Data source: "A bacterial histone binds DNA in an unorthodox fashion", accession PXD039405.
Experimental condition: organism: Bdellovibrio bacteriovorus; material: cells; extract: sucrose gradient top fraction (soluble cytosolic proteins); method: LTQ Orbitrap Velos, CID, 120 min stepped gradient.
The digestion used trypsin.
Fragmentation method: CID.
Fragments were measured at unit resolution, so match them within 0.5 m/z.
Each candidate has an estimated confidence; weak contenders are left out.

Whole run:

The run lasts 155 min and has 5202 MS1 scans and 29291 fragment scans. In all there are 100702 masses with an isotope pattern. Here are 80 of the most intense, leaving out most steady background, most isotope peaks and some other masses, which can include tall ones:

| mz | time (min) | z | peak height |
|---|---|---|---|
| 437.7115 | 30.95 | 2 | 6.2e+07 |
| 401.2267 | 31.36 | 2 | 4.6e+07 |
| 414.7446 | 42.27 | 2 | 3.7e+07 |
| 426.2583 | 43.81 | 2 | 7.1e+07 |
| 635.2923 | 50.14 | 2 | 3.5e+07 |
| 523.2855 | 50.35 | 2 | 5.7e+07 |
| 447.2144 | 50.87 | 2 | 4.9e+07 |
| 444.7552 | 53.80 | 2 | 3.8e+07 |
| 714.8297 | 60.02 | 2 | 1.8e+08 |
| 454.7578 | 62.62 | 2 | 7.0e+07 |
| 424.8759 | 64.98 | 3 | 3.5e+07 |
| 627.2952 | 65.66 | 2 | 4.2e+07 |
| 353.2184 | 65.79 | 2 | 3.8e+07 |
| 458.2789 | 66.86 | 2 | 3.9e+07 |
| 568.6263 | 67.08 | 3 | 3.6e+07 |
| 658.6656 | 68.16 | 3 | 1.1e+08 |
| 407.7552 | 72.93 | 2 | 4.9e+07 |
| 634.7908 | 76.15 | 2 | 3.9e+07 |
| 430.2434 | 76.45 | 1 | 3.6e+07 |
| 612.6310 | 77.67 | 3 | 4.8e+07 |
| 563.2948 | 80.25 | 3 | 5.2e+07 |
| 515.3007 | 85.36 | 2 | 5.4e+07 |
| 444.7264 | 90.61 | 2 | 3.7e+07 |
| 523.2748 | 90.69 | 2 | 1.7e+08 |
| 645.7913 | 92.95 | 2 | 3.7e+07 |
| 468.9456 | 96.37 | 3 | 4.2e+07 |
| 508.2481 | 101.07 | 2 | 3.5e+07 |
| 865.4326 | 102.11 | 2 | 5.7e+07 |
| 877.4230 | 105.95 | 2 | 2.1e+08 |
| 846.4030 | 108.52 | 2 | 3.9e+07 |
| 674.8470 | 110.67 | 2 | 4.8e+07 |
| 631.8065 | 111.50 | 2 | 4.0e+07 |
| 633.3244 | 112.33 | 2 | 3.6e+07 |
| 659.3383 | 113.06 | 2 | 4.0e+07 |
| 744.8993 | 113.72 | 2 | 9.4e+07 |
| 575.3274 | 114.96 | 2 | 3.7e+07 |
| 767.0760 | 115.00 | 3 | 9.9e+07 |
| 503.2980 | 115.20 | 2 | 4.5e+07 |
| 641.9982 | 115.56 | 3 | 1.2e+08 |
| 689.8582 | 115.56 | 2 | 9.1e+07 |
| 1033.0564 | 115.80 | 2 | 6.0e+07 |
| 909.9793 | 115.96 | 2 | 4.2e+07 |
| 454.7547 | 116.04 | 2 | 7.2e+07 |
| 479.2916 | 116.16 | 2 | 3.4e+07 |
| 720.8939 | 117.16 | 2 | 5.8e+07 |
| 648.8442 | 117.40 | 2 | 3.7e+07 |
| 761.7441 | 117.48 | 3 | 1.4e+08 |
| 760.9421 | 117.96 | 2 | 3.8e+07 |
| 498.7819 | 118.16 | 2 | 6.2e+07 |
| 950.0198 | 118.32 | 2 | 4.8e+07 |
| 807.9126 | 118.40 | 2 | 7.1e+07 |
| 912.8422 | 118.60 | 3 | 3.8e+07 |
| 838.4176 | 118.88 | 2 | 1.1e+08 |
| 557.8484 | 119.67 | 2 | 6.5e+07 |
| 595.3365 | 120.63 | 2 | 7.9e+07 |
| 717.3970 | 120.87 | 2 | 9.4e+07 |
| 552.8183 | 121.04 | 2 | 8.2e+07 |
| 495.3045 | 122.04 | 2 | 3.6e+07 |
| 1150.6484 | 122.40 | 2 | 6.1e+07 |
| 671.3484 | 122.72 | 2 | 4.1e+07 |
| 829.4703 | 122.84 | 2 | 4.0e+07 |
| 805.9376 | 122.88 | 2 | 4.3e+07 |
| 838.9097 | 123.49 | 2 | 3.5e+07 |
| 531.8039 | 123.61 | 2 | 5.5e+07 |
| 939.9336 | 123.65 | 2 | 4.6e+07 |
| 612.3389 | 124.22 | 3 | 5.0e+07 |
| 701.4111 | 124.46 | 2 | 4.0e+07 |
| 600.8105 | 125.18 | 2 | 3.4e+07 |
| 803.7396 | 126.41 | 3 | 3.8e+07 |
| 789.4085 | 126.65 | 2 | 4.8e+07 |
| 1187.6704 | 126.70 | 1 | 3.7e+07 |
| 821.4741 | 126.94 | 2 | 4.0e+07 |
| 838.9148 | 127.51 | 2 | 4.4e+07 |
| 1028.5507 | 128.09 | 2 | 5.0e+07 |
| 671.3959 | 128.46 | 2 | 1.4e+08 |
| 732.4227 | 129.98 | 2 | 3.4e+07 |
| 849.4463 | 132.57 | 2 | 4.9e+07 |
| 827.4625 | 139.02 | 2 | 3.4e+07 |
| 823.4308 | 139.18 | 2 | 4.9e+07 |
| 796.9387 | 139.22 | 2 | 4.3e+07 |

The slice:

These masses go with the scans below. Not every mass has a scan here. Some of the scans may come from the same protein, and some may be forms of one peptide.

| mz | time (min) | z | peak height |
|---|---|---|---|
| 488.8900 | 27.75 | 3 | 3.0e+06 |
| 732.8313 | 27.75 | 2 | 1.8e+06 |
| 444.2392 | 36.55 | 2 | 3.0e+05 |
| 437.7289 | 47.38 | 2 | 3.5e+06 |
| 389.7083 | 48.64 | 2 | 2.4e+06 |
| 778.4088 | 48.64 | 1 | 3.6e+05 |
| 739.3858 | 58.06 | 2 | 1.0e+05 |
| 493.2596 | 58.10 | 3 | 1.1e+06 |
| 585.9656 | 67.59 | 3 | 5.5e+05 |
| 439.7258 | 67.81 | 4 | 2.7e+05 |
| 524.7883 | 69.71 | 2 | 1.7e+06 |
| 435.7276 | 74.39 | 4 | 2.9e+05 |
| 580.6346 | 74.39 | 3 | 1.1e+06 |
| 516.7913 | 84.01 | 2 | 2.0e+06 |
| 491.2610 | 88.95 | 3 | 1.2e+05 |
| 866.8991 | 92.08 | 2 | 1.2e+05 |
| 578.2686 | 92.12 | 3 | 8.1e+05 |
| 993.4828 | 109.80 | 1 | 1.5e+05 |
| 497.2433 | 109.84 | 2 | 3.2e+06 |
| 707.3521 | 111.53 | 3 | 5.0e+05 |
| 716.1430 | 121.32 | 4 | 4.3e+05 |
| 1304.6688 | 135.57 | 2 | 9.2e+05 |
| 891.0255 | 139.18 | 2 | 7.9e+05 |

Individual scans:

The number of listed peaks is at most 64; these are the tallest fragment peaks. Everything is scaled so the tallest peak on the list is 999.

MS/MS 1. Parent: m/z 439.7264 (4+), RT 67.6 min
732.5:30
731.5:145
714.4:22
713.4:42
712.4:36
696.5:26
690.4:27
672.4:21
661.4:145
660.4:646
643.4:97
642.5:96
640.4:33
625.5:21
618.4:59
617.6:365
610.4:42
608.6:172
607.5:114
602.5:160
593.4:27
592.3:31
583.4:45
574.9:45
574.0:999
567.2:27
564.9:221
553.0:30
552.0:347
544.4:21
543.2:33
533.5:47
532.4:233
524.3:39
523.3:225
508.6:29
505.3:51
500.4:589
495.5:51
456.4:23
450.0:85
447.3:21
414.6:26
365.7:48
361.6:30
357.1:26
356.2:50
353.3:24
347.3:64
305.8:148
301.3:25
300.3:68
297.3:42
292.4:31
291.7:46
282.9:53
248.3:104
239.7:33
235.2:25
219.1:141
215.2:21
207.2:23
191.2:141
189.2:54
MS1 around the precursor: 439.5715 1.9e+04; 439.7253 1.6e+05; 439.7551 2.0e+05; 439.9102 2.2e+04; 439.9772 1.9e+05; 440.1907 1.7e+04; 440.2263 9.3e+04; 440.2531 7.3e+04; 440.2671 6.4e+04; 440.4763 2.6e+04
Peaks accounted for: y8^2+ 450.0 | y9^2+ +T 500.4 | y10^2+ +F 574.0 | y11^2+ +S 617.6 | b5 523.3 | b6 +S 610.4 | b6^2+ 305.8 | y10-H2O^2+ 564.9 | y11-H2O^2+ 608.6 | b2-H2O 191.2 | b5 M+1 524.3
ID: AHTNVSFTAPHLM[+15.9949]VSK, probability 0.99

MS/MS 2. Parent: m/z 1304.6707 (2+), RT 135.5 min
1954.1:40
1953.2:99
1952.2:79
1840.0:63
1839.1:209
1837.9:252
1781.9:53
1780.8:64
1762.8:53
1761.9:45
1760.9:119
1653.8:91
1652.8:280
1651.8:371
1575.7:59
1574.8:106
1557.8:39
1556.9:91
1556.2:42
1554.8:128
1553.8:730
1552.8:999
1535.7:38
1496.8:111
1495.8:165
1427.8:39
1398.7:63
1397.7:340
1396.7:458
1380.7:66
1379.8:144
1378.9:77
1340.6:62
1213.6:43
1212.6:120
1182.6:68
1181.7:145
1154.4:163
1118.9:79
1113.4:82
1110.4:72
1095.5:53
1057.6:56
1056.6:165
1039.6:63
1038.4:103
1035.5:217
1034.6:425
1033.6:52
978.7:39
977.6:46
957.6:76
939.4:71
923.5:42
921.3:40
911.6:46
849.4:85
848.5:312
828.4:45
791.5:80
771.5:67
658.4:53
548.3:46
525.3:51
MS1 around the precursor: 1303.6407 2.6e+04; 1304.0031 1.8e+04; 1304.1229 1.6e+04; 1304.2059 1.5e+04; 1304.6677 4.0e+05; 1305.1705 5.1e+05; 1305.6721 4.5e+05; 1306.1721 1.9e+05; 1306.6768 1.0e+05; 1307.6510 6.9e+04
Peaks accounted for: nothing assigned
ID: unidentified

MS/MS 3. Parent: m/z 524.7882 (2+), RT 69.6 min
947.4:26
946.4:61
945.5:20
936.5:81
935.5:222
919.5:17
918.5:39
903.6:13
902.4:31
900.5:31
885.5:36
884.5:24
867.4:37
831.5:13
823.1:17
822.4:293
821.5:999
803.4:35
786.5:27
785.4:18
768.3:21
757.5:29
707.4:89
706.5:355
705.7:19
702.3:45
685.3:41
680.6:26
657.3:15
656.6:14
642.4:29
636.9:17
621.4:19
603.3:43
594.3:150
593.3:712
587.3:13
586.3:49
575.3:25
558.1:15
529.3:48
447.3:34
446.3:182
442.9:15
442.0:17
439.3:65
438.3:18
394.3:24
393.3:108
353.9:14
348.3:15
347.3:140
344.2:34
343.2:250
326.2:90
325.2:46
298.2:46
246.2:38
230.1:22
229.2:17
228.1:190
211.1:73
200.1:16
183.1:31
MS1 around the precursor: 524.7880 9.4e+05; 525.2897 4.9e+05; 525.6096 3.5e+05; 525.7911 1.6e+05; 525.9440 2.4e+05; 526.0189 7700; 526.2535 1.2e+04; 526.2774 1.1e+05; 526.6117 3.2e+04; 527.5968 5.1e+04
Peaks accounted for: y2 +VK 246.2 | y3 +T 347.3 | y4 +V 446.3 | y5 +M[+15.9949] 593.3 | y6 +I 706.5 | y7 +D 821.5 | y8 +N 935.5 | b2 +LN 228.1 | b3 +D 343.2 | b5 +IM[+15.9949] 603.3 | b6 +V 702.3 | b7 +T 803.4 | b8 +V 902.4 | y8-NH3 918.5 | b2-NH3 211.1 | b3-H2O 325.2 | b3-NH3 326.2 | b4-NH3 439.3 | b5-NH3 586.3 | b6-NH3 685.3 | b7-NH3 786.5 | b8-H2O 884.5 | b8-NH3 885.5 | y4 M+1 447.3 | b5-NH3 M+1 587.3 | y5 M+1 594.3 | y6 M+1 707.4 | y7 M+1 822.4 | b8 M+1 903.6 | y8-NH3 M+1 919.5 | y8 M+1 936.5
ID: LNDIM[+15.9949]VTVK, probability 0.99

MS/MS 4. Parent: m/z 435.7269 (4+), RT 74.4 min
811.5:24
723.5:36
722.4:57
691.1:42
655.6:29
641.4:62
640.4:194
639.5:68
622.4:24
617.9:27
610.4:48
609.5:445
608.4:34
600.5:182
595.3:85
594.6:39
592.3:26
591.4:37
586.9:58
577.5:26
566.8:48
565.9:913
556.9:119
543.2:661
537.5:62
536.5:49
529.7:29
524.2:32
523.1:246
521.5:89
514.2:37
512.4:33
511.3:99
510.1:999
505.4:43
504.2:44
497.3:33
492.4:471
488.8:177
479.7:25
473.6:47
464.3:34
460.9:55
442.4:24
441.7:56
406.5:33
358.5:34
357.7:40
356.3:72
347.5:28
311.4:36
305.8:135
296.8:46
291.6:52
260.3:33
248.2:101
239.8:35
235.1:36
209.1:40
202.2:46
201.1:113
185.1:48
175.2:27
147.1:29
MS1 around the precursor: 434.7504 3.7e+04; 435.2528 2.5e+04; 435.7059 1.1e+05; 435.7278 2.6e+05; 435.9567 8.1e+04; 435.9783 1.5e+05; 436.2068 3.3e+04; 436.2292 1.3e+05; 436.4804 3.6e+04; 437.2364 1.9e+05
Compared with scan 1, this peptide measures about 16.00 Da lighter. The peaks in common include scan 1's b5 and b6^2+. Moved by the same mass, divided by the ion's charge: scan 1's y9^2+ to 492.4, y10^2+ to 565.9, y11^2+ to 609.5.
Peaks accounted for: y1 +K 147.1 | y4 +MVS 464.3 | y7 +PHL 811.5 | y9^2+ +TA 492.4 | y10^2+ +F 565.9 | y11^2+ +S 609.5 | b2 +AH 209.1 | b5 +TNV 523.1 | b6^2+ +S 305.8 | y11-H2O^2+ 600.5 | y10-H2O^2+ or y15^3+ 556.9 | b5 M+1 524.2
ID: AHTNVSFTAPHLMVSK, probability 0.99

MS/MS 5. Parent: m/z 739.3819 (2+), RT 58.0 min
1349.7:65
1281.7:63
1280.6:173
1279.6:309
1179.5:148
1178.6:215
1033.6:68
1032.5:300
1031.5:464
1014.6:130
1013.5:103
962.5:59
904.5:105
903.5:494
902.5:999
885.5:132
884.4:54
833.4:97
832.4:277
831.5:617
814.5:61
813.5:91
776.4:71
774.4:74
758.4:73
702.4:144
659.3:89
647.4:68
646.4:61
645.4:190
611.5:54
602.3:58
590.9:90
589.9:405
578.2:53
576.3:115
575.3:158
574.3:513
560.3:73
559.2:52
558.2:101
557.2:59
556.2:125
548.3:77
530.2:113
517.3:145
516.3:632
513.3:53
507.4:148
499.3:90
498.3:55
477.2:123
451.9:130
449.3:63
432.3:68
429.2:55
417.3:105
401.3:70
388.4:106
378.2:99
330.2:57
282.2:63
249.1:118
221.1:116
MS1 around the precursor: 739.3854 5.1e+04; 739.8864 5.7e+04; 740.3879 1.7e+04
Peaks accounted for: y3 +NRK 417.3 | y4 +V 516.3 | y5 +E 645.4 | y6 +G 702.4 | y7 +E 831.5 | y8 +A 902.5 | y8^2+ 451.9 | y9 +E 1031.5 | y10 +F 1178.6 | y10^2+ 589.9 | y11 +T 1279.6 | b5 576.3 | b6 +A 647.4 | b7 +E 776.4 | b8 +G 833.4 | b9 +E 962.5 | y4-H2O 498.3 | y4-NH3 499.3 | y7-H2O 813.5 | y8-H2O 884.4 | y8-NH3 885.5 | y9-H2O 1013.5 | y9-NH3 1014.6 | y9-H2O^2+ 507.4 | b3-H2O 282.2 | b4-H2O 429.2 | b5-H2O 558.2 | b7-H2O 758.4 | a5 548.3 | y4 M+1 517.3 | y5 M+1 646.4 | y7 M+1 832.4 | y8 M+1 903.5 | y9 M+1 1032.5 | y10 M+1 1179.5 | y11 M+1 1280.6
ID: VVTFEAEGEVNRK, probability 0.99

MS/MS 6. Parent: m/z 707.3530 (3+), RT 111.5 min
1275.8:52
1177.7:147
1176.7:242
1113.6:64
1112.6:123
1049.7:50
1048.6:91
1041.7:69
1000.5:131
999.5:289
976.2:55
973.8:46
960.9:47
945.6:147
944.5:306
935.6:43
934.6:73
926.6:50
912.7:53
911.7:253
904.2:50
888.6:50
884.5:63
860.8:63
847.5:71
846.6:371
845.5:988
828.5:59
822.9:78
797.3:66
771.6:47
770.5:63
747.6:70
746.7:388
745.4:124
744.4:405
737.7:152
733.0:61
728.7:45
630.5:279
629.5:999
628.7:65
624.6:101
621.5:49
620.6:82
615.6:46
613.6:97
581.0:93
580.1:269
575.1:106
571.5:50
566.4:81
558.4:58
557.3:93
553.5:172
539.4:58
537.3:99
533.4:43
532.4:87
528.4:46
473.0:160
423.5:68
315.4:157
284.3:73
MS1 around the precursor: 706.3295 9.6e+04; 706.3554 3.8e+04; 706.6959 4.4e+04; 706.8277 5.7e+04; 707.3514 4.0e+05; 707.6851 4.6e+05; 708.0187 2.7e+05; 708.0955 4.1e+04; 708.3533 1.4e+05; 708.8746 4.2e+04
Peaks accounted for: y4 532.4 | y5 +P 629.5 | y5^2+ 315.4 | y6 +D 744.4 | y7 +T 845.5 | y7^2+ 423.5 | y8 +V 944.5 | y8^2+ 473.0 | y13^2+ 733.0 | b5 557.3 | b8 +VDY 934.6 | b9 +N 1048.6 | b10^2+ +G 553.5 | b11 +A 1176.7 | b12 +V 1275.8 | b14^2+ +TD 746.7 | b18^2+ 973.8 | y8-H2O 926.6 | b5-H2O 539.4 | b11-H2O^2+ 580.1 | b14-H2O^2+ 737.7 | y5 M+1 630.5 | y6 M+1 745.4 | y7 M+1 846.6 | b8 M+1 935.6 | y8 M+1 945.6 | b9 M+1 1049.7 | b11 M+1 1177.7
ID: KVTLDVDYNGAVTDPWGNR, probability 0.99

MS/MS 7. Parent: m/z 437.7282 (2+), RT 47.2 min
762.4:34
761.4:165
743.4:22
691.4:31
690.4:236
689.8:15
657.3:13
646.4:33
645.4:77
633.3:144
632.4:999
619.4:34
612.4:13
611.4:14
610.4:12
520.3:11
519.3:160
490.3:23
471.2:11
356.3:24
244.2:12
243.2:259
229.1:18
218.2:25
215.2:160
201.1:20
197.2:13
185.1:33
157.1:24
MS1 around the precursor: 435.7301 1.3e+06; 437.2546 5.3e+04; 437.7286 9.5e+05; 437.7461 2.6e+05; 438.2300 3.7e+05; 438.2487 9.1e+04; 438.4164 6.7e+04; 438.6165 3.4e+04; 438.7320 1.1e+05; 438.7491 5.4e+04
Peaks accounted for: y2 +AK 218.2 | y5 +DGE 519.3 | y6 +I 632.4 | y7 +E 761.4 | b2 +IE 243.2 | b3 +I 356.3 | b6 +DGE 657.3 | y7-H2O 743.4 | a2 215.2 | y5 M+1 520.3 | y6 M+1 633.3 | y7 M+1 762.4
ID: IEIDGEAK, probability 0.99

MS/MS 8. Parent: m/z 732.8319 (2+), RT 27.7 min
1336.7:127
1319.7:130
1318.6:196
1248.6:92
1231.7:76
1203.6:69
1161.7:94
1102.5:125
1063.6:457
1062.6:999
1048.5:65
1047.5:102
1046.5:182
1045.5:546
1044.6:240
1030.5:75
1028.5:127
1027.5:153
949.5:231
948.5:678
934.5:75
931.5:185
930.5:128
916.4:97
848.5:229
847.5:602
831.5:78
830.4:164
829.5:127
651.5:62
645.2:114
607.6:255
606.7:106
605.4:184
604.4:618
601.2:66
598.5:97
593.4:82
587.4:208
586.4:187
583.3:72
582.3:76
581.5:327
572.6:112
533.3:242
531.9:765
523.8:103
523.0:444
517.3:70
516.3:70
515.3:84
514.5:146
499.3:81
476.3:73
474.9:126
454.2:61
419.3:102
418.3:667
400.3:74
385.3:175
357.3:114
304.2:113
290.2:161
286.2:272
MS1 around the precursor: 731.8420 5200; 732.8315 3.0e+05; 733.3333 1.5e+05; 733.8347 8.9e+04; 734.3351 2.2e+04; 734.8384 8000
Peaks accounted for: y3 +RDK 418.3 | y4 +D 533.3 | y5 +A 604.4 | y7 +NE 847.5 | y8 +T 948.5 | y8^2+ 474.9 | y9 +N 1062.6 | y9^2+ 531.9 | y10 +V 1161.7 | y10^2+ 581.5 | y11 +S 1248.6 | b3 +TDS 304.2 | b5 +VN 517.3 | b10 1047.5 | b11 +R 1203.6 | b12 +D 1318.6 | y3-H2O 400.3 | y5-H2O 586.4 | y5-NH3 587.4 | y7-H2O 829.5 | y7-NH3 830.4 | y8-H2O 930.5 | y8-NH3 931.5 | y9-H2O 1044.6 | y9-NH3 1045.5 | y9-H2O^2+ 523.0 | y11-NH3 1231.7 | b3-H2O 286.2 | b4-H2O 385.3 | b5-H2O 499.3 | b6-NH3 601.2 | b10-NH3 1030.5 | y3 M+1 419.3 | y5 M+1 605.4 | y7-NH3 M+1 831.5 | y7 M+1 848.5 | y8 M+1 949.5 | y9-NH3 M+1 1046.5 | b10 M+1 1048.5 | y9 M+1 1063.6 | b12 M+1 1319.7
ID: TDSVNTNEADRDK, probability 0.99

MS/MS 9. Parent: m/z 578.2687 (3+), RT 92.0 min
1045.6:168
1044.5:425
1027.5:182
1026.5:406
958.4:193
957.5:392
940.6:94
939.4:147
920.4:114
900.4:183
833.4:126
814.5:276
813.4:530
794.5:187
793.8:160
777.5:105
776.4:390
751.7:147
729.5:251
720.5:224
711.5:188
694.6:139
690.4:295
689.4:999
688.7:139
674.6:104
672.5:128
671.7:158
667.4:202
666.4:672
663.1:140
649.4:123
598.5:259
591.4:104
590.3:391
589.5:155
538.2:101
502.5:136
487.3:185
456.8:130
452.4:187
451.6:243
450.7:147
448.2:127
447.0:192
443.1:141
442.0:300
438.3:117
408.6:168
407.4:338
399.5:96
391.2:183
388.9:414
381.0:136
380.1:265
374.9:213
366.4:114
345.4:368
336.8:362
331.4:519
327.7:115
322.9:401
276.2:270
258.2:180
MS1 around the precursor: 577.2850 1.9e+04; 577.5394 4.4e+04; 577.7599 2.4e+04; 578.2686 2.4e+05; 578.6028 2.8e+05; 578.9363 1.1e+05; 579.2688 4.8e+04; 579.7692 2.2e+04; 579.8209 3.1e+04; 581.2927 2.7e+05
Peaks accounted for: y2 +EK 276.2 | y3 +D 391.2 | y4 +F 538.2 | y5 +Q 666.4 | y6 +F 813.4 | y6^2+ 407.4 | y7 +S 900.4 | y7^2+ 450.7 | y8 +G 957.5 | y9 +S 1044.5 | b5 590.3 | b6 +V 689.4 | b6^2+ 345.4 | b7 +S 776.4 | b7^2+ 388.9 | b8 +G 833.4 | b9 +S 920.4 | b11^2+ +FQ 598.5 | b13^2+ +FD 729.5 | b14^2+ +E 793.8 | y2-H2O 258.2 | y5-NH3 649.4 | b13-H2O^2+ 720.5 | b5 M+1 591.4 | y5 M+1 667.4 | b6 M+1 690.4 | b7 M+1 777.5 | y6 M+1 814.5 | y8 M+1 958.4 | y9 M+1 1045.6
ID: GRFDNVSGSFQFDEK, probability 0.99

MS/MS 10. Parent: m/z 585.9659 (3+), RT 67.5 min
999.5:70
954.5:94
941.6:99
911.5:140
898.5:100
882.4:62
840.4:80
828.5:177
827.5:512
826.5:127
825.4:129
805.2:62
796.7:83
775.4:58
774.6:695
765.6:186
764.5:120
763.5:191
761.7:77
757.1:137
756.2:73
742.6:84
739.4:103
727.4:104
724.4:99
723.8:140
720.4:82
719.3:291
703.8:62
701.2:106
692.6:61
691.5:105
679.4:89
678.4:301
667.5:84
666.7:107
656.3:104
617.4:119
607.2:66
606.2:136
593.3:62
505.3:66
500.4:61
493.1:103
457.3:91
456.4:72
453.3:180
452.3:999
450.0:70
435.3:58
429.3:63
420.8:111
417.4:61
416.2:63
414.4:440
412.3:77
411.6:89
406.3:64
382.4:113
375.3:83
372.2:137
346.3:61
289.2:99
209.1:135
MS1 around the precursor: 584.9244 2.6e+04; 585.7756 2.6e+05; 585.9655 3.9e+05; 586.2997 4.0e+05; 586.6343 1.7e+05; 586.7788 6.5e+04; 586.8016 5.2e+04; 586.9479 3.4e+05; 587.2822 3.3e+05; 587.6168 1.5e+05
Same neutral mass as scan 1, at another charge and at about the same time. Recurring here: that scan's y8^2+, y9^2+ and y11^2+.
Peaks accounted for: y7 827.5 | y7^2+ 414.4 | y8 +A 898.5 | y8^2+ 450.0 | y9 +T 999.5 | y9^2+ 500.4 | y11^2+ +SF 617.4 | y13^2+ +NV 723.8 | y14^2+ +T 774.6 | b2 +AH 209.1 | b7-H2O 739.4 | b8-H2O 840.4 | b9-H2O^2+ 456.4 | y7 M+1 828.5
ID: AHTNVSFTAPHLM[+15.9949]VSK, probability 0.99

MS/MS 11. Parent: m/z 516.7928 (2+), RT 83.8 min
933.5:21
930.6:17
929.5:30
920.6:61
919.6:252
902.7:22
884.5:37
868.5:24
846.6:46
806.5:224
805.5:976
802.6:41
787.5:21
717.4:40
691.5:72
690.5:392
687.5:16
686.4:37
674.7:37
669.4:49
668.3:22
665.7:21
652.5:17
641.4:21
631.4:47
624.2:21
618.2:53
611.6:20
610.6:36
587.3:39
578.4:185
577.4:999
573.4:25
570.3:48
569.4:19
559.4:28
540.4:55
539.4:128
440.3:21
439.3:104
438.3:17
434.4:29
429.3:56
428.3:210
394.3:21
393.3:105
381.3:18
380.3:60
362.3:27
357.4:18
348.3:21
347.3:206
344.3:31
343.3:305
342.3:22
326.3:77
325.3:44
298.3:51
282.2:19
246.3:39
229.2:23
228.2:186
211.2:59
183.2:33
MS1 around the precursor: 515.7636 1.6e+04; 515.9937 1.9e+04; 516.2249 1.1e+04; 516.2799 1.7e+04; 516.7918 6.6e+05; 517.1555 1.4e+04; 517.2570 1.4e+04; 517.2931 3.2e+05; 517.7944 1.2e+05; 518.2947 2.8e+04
Against scan 3, the neutral mass is about 15.99 Da lighter. Recurring here: scan 3's b2, b3, y2 and y3. Shifted by that mass: that scan's b5 to 587.3, b6 to 686.4, y5 to 577.4, y6 to 690.5, y7 to 805.5.
Peaks accounted for: y2 +VK 246.3 | y3 +T 347.3 | y5 +MV 577.4 | y6 +I 690.5 | y7 +D 805.5 | y8 +N 919.6 | b2 +LN 228.2 | b3 +D 343.3 | b5 +IM 587.3 | b6 +V 686.4 | b2-NH3 211.2 | b3-H2O 325.3 | b3-NH3 326.3 | b4-H2O 438.3 | b4-NH3 439.3 | b5-H2O 569.4 | b5-NH3 570.3 | b6-NH3 669.4 | b8-H2O 868.5 | a4 or y4-H2O 428.3 | b4-NH3 M+1 440.3 | y5 M+1 578.4 | b6 M+1 687.5 | y6 M+1 691.5 | y7 M+1 806.5 | y8 M+1 920.6
ID: LNDIMVTVK, probability 0.99

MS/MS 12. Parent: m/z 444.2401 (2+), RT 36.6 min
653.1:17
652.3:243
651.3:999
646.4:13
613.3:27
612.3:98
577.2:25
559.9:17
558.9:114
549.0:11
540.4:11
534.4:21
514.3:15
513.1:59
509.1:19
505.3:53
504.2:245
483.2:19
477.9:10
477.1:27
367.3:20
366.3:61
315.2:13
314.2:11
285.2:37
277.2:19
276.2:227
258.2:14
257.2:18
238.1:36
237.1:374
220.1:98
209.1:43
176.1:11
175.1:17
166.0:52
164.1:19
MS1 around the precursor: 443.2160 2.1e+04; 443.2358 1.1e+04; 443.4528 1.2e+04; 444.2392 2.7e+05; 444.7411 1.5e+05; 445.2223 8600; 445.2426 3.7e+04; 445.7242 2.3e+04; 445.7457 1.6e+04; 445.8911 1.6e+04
Peaks accounted for: y2 +TR 276.2 | y4 +VE 504.2 | y5 +F 651.3 | b2 +VH 237.1 | b5 +FVE 612.3 | b2-NH3 220.1 | b3-H2O 366.3 | a2 209.1 | b3-H2O M+1 367.3 | y4 M+1 505.3 | b5 M+1 613.3 | y5 M+1 652.3
ID: VHFVETR, probability 0.99

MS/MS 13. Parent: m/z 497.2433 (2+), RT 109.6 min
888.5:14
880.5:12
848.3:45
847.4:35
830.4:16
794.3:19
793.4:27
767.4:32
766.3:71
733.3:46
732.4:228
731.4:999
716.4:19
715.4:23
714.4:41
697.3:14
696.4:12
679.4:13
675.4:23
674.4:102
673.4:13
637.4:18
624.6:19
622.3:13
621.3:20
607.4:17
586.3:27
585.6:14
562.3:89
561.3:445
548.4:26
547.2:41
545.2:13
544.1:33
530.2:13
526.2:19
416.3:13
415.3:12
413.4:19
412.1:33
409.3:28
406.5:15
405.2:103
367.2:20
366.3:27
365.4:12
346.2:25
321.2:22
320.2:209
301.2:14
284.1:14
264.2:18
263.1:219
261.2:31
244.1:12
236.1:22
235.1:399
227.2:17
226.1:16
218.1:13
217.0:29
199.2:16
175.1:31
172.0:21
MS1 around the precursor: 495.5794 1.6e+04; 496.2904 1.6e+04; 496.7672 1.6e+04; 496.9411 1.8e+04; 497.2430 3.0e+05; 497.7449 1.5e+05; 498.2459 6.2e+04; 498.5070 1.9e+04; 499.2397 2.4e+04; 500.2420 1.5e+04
Peaks accounted for: y2 +NK 261.2 | y4 +NW 561.3 | y5 +L 674.4 | y6 +G 731.4 | y6^2+ 366.3 | b2 +DF 263.1 | b3 +G 320.2 | b5 +LN 547.2 | b6 +W 733.3 | b7 +N 847.4 | y6-NH3 714.4 | a2 235.1 | a4 405.2 | y4 M+1 562.3 | y5 M+1 675.4 | y6 M+1 732.4
ID: DFGLNWNK, probability 0.99

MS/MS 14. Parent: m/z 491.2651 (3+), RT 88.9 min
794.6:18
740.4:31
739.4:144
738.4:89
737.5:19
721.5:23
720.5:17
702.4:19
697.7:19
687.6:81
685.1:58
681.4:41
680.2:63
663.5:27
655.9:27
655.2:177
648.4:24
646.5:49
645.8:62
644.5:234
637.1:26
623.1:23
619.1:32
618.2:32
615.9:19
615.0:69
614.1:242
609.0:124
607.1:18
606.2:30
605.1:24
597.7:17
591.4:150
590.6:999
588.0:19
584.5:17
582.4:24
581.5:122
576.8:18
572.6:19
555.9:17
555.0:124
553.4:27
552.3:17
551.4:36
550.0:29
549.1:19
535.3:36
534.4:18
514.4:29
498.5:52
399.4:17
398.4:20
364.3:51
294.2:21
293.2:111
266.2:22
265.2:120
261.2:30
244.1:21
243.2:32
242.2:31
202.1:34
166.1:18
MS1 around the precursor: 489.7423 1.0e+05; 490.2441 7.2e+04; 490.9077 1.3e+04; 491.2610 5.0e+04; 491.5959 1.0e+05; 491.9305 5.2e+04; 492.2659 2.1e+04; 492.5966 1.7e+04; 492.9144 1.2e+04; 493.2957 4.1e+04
Peaks accounted for: y3 +GGK 261.2 | y5 +HH 535.3 | y6 +L 648.4 | y9^2+ +FSI 498.5 | y10^2+ +I 555.0 | y11^2+ +A 590.6 | y12^2+ +E 655.2 | b2 +YE 293.2 | b3 +A 364.3 | b12^2+ 663.5 | y3-H2O 243.2 | y11-H2O^2+ 581.5 | a2 265.2
ID: YEAIFSILHHGGK, probability 0.80

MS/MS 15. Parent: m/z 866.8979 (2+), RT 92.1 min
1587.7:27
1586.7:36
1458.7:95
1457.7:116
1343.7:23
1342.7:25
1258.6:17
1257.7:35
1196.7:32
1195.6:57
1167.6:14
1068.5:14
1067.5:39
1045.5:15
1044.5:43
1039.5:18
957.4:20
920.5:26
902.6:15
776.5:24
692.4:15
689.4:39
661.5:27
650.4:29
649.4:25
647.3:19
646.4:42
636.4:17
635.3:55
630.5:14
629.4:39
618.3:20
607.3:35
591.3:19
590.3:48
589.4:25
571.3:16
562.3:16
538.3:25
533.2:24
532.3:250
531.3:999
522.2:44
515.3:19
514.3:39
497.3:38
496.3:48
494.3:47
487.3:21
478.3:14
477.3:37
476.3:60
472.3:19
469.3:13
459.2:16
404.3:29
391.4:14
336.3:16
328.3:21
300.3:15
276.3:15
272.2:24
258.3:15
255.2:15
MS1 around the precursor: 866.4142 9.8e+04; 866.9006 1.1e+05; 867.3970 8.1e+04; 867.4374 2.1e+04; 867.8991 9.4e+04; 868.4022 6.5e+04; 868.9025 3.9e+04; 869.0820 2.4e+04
Same neutral mass as scan 9, at another charge and at about the same time. Recurring here: that scan's b5, b6, b7, b9, y4, y8 and y9.
Peaks accounted for: y4 538.3 | y8 957.4 | y9 +S 1044.5 | y11 +NV 1257.7 | y11^2+ 629.4 | b4 476.3 | b5 +N 590.3 | b6 +V 689.4 | b7 +S 776.5 | b9 +GS 920.5 | b10 +F 1067.5 | b11 +Q 1195.6 | b12 +F 1342.7 | b13 +D 1457.7 | b14 +E 1586.7 | y5-NH3 649.4 | b4-NH3 459.2 | a6 661.5 | b5 M+1 591.3 | y9 M+1 1045.5 | b10 M+1 1068.5 | b11 M+1 1196.7 | y11 M+1 1258.6 | b12 M+1 1343.7 | b13 M+1 1458.7 | b14 M+1 1587.7
ID: GRFDNVSGSFQFDEK, probability 0.99

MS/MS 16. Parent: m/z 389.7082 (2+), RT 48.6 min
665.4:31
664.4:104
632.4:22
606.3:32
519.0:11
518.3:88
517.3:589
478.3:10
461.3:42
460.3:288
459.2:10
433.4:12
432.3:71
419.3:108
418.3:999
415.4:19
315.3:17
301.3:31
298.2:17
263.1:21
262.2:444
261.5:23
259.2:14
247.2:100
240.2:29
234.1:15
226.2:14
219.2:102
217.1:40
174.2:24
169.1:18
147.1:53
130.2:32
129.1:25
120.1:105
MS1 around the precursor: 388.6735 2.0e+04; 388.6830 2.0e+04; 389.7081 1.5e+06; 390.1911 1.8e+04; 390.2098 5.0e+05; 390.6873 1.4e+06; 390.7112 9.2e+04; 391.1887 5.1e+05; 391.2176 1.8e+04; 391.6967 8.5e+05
Peaks accounted for: y1 +K 147.1 | y4 +VGD 418.3 | y5 +V 517.3 | y6 +F 664.4 | b5 460.3 | b7 +GD 632.4 | y1-H2O 129.1 | y1-NH3 130.2 | y3-H2O 301.3 | a5 432.3 | y2 or b3 262.2 | imm. F 120.1 | y4 M+1 419.3 | b5 M+1 461.3 | y5 M+1 518.3 | y6 M+1 665.4
ID: GGFVVGDK, probability 0.99

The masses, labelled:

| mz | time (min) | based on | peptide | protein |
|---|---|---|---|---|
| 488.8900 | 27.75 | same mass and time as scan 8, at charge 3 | TDSVNTNEADRDK | Putative exported protein (Q6MIR2) |
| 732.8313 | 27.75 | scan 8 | TDSVNTNEADRDK | Putative exported protein (Q6MIR2) |
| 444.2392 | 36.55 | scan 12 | VHFVETR | PilZ domain-containing protein (Q6MJQ3) |
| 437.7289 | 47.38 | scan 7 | IEIDGEAK | Putative exported protein (Q6MIR2) |
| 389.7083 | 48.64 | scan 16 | GGFVVGDK | Putative exported protein (Q6MIR2) |
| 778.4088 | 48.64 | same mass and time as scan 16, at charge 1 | GGFVVGDK | Putative exported protein (Q6MIR2) |
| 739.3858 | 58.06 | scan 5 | VVTFEAEGEVNRK | Putative exported protein (Q6MIR2) |
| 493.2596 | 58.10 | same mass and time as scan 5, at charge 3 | VVTFEAEGEVNRK | Putative exported protein (Q6MIR2) |
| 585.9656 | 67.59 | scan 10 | AHTNVSFTAPHLM[+15.9949]VSK | Putative exported protein (Q6MIR2) |
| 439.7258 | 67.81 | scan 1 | AHTNVSFTAPHLM[+15.9949]VSK | Putative exported protein (Q6MIR2) |
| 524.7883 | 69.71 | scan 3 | LNDIM[+15.9949]VTVK | Putative exported protein (Q6MIR2) |
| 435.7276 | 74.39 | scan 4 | AHTNVSFTAPHLMVSK | Putative exported protein (Q6MIR2) |
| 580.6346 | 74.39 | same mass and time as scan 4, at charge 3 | AHTNVSFTAPHLMVSK | Putative exported protein (Q6MIR2) |
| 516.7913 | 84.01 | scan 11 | LNDIMVTVK | Putative exported protein (Q6MIR2) |
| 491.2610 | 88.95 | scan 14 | YEAIFSILHHGGK (uncertain) | PilZ domain-containing protein (Q6MJQ3), if the peptide is right |
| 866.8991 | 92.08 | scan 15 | GRFDNVSGSFQFDEK | Putative exported protein (Q6MIR2) |
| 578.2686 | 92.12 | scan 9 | GRFDNVSGSFQFDEK | Putative exported protein (Q6MIR2) |
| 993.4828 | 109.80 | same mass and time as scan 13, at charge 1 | DFGLNWNK | Putative exported protein (Q6MIR2) |
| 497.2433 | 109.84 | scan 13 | DFGLNWNK | Putative exported protein (Q6MIR2) |
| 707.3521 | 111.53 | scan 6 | KVTLDVDYNGAVTDPWGNR | Putative exported protein (Q6MIR2) |
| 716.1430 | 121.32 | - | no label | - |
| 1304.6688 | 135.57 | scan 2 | no label | - |
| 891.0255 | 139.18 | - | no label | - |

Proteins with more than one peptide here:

- Scans 1, 3, 4, 5, 6, 7, 8, 9, 10, 11, 13, 15 and 16: 9 peptides of Putative exported protein (Bd3088, Q6MIR2). These scans cover residues 28-43, 46-60, 64-85, 130-169, 174-181 and 184-191 of its 201 residues.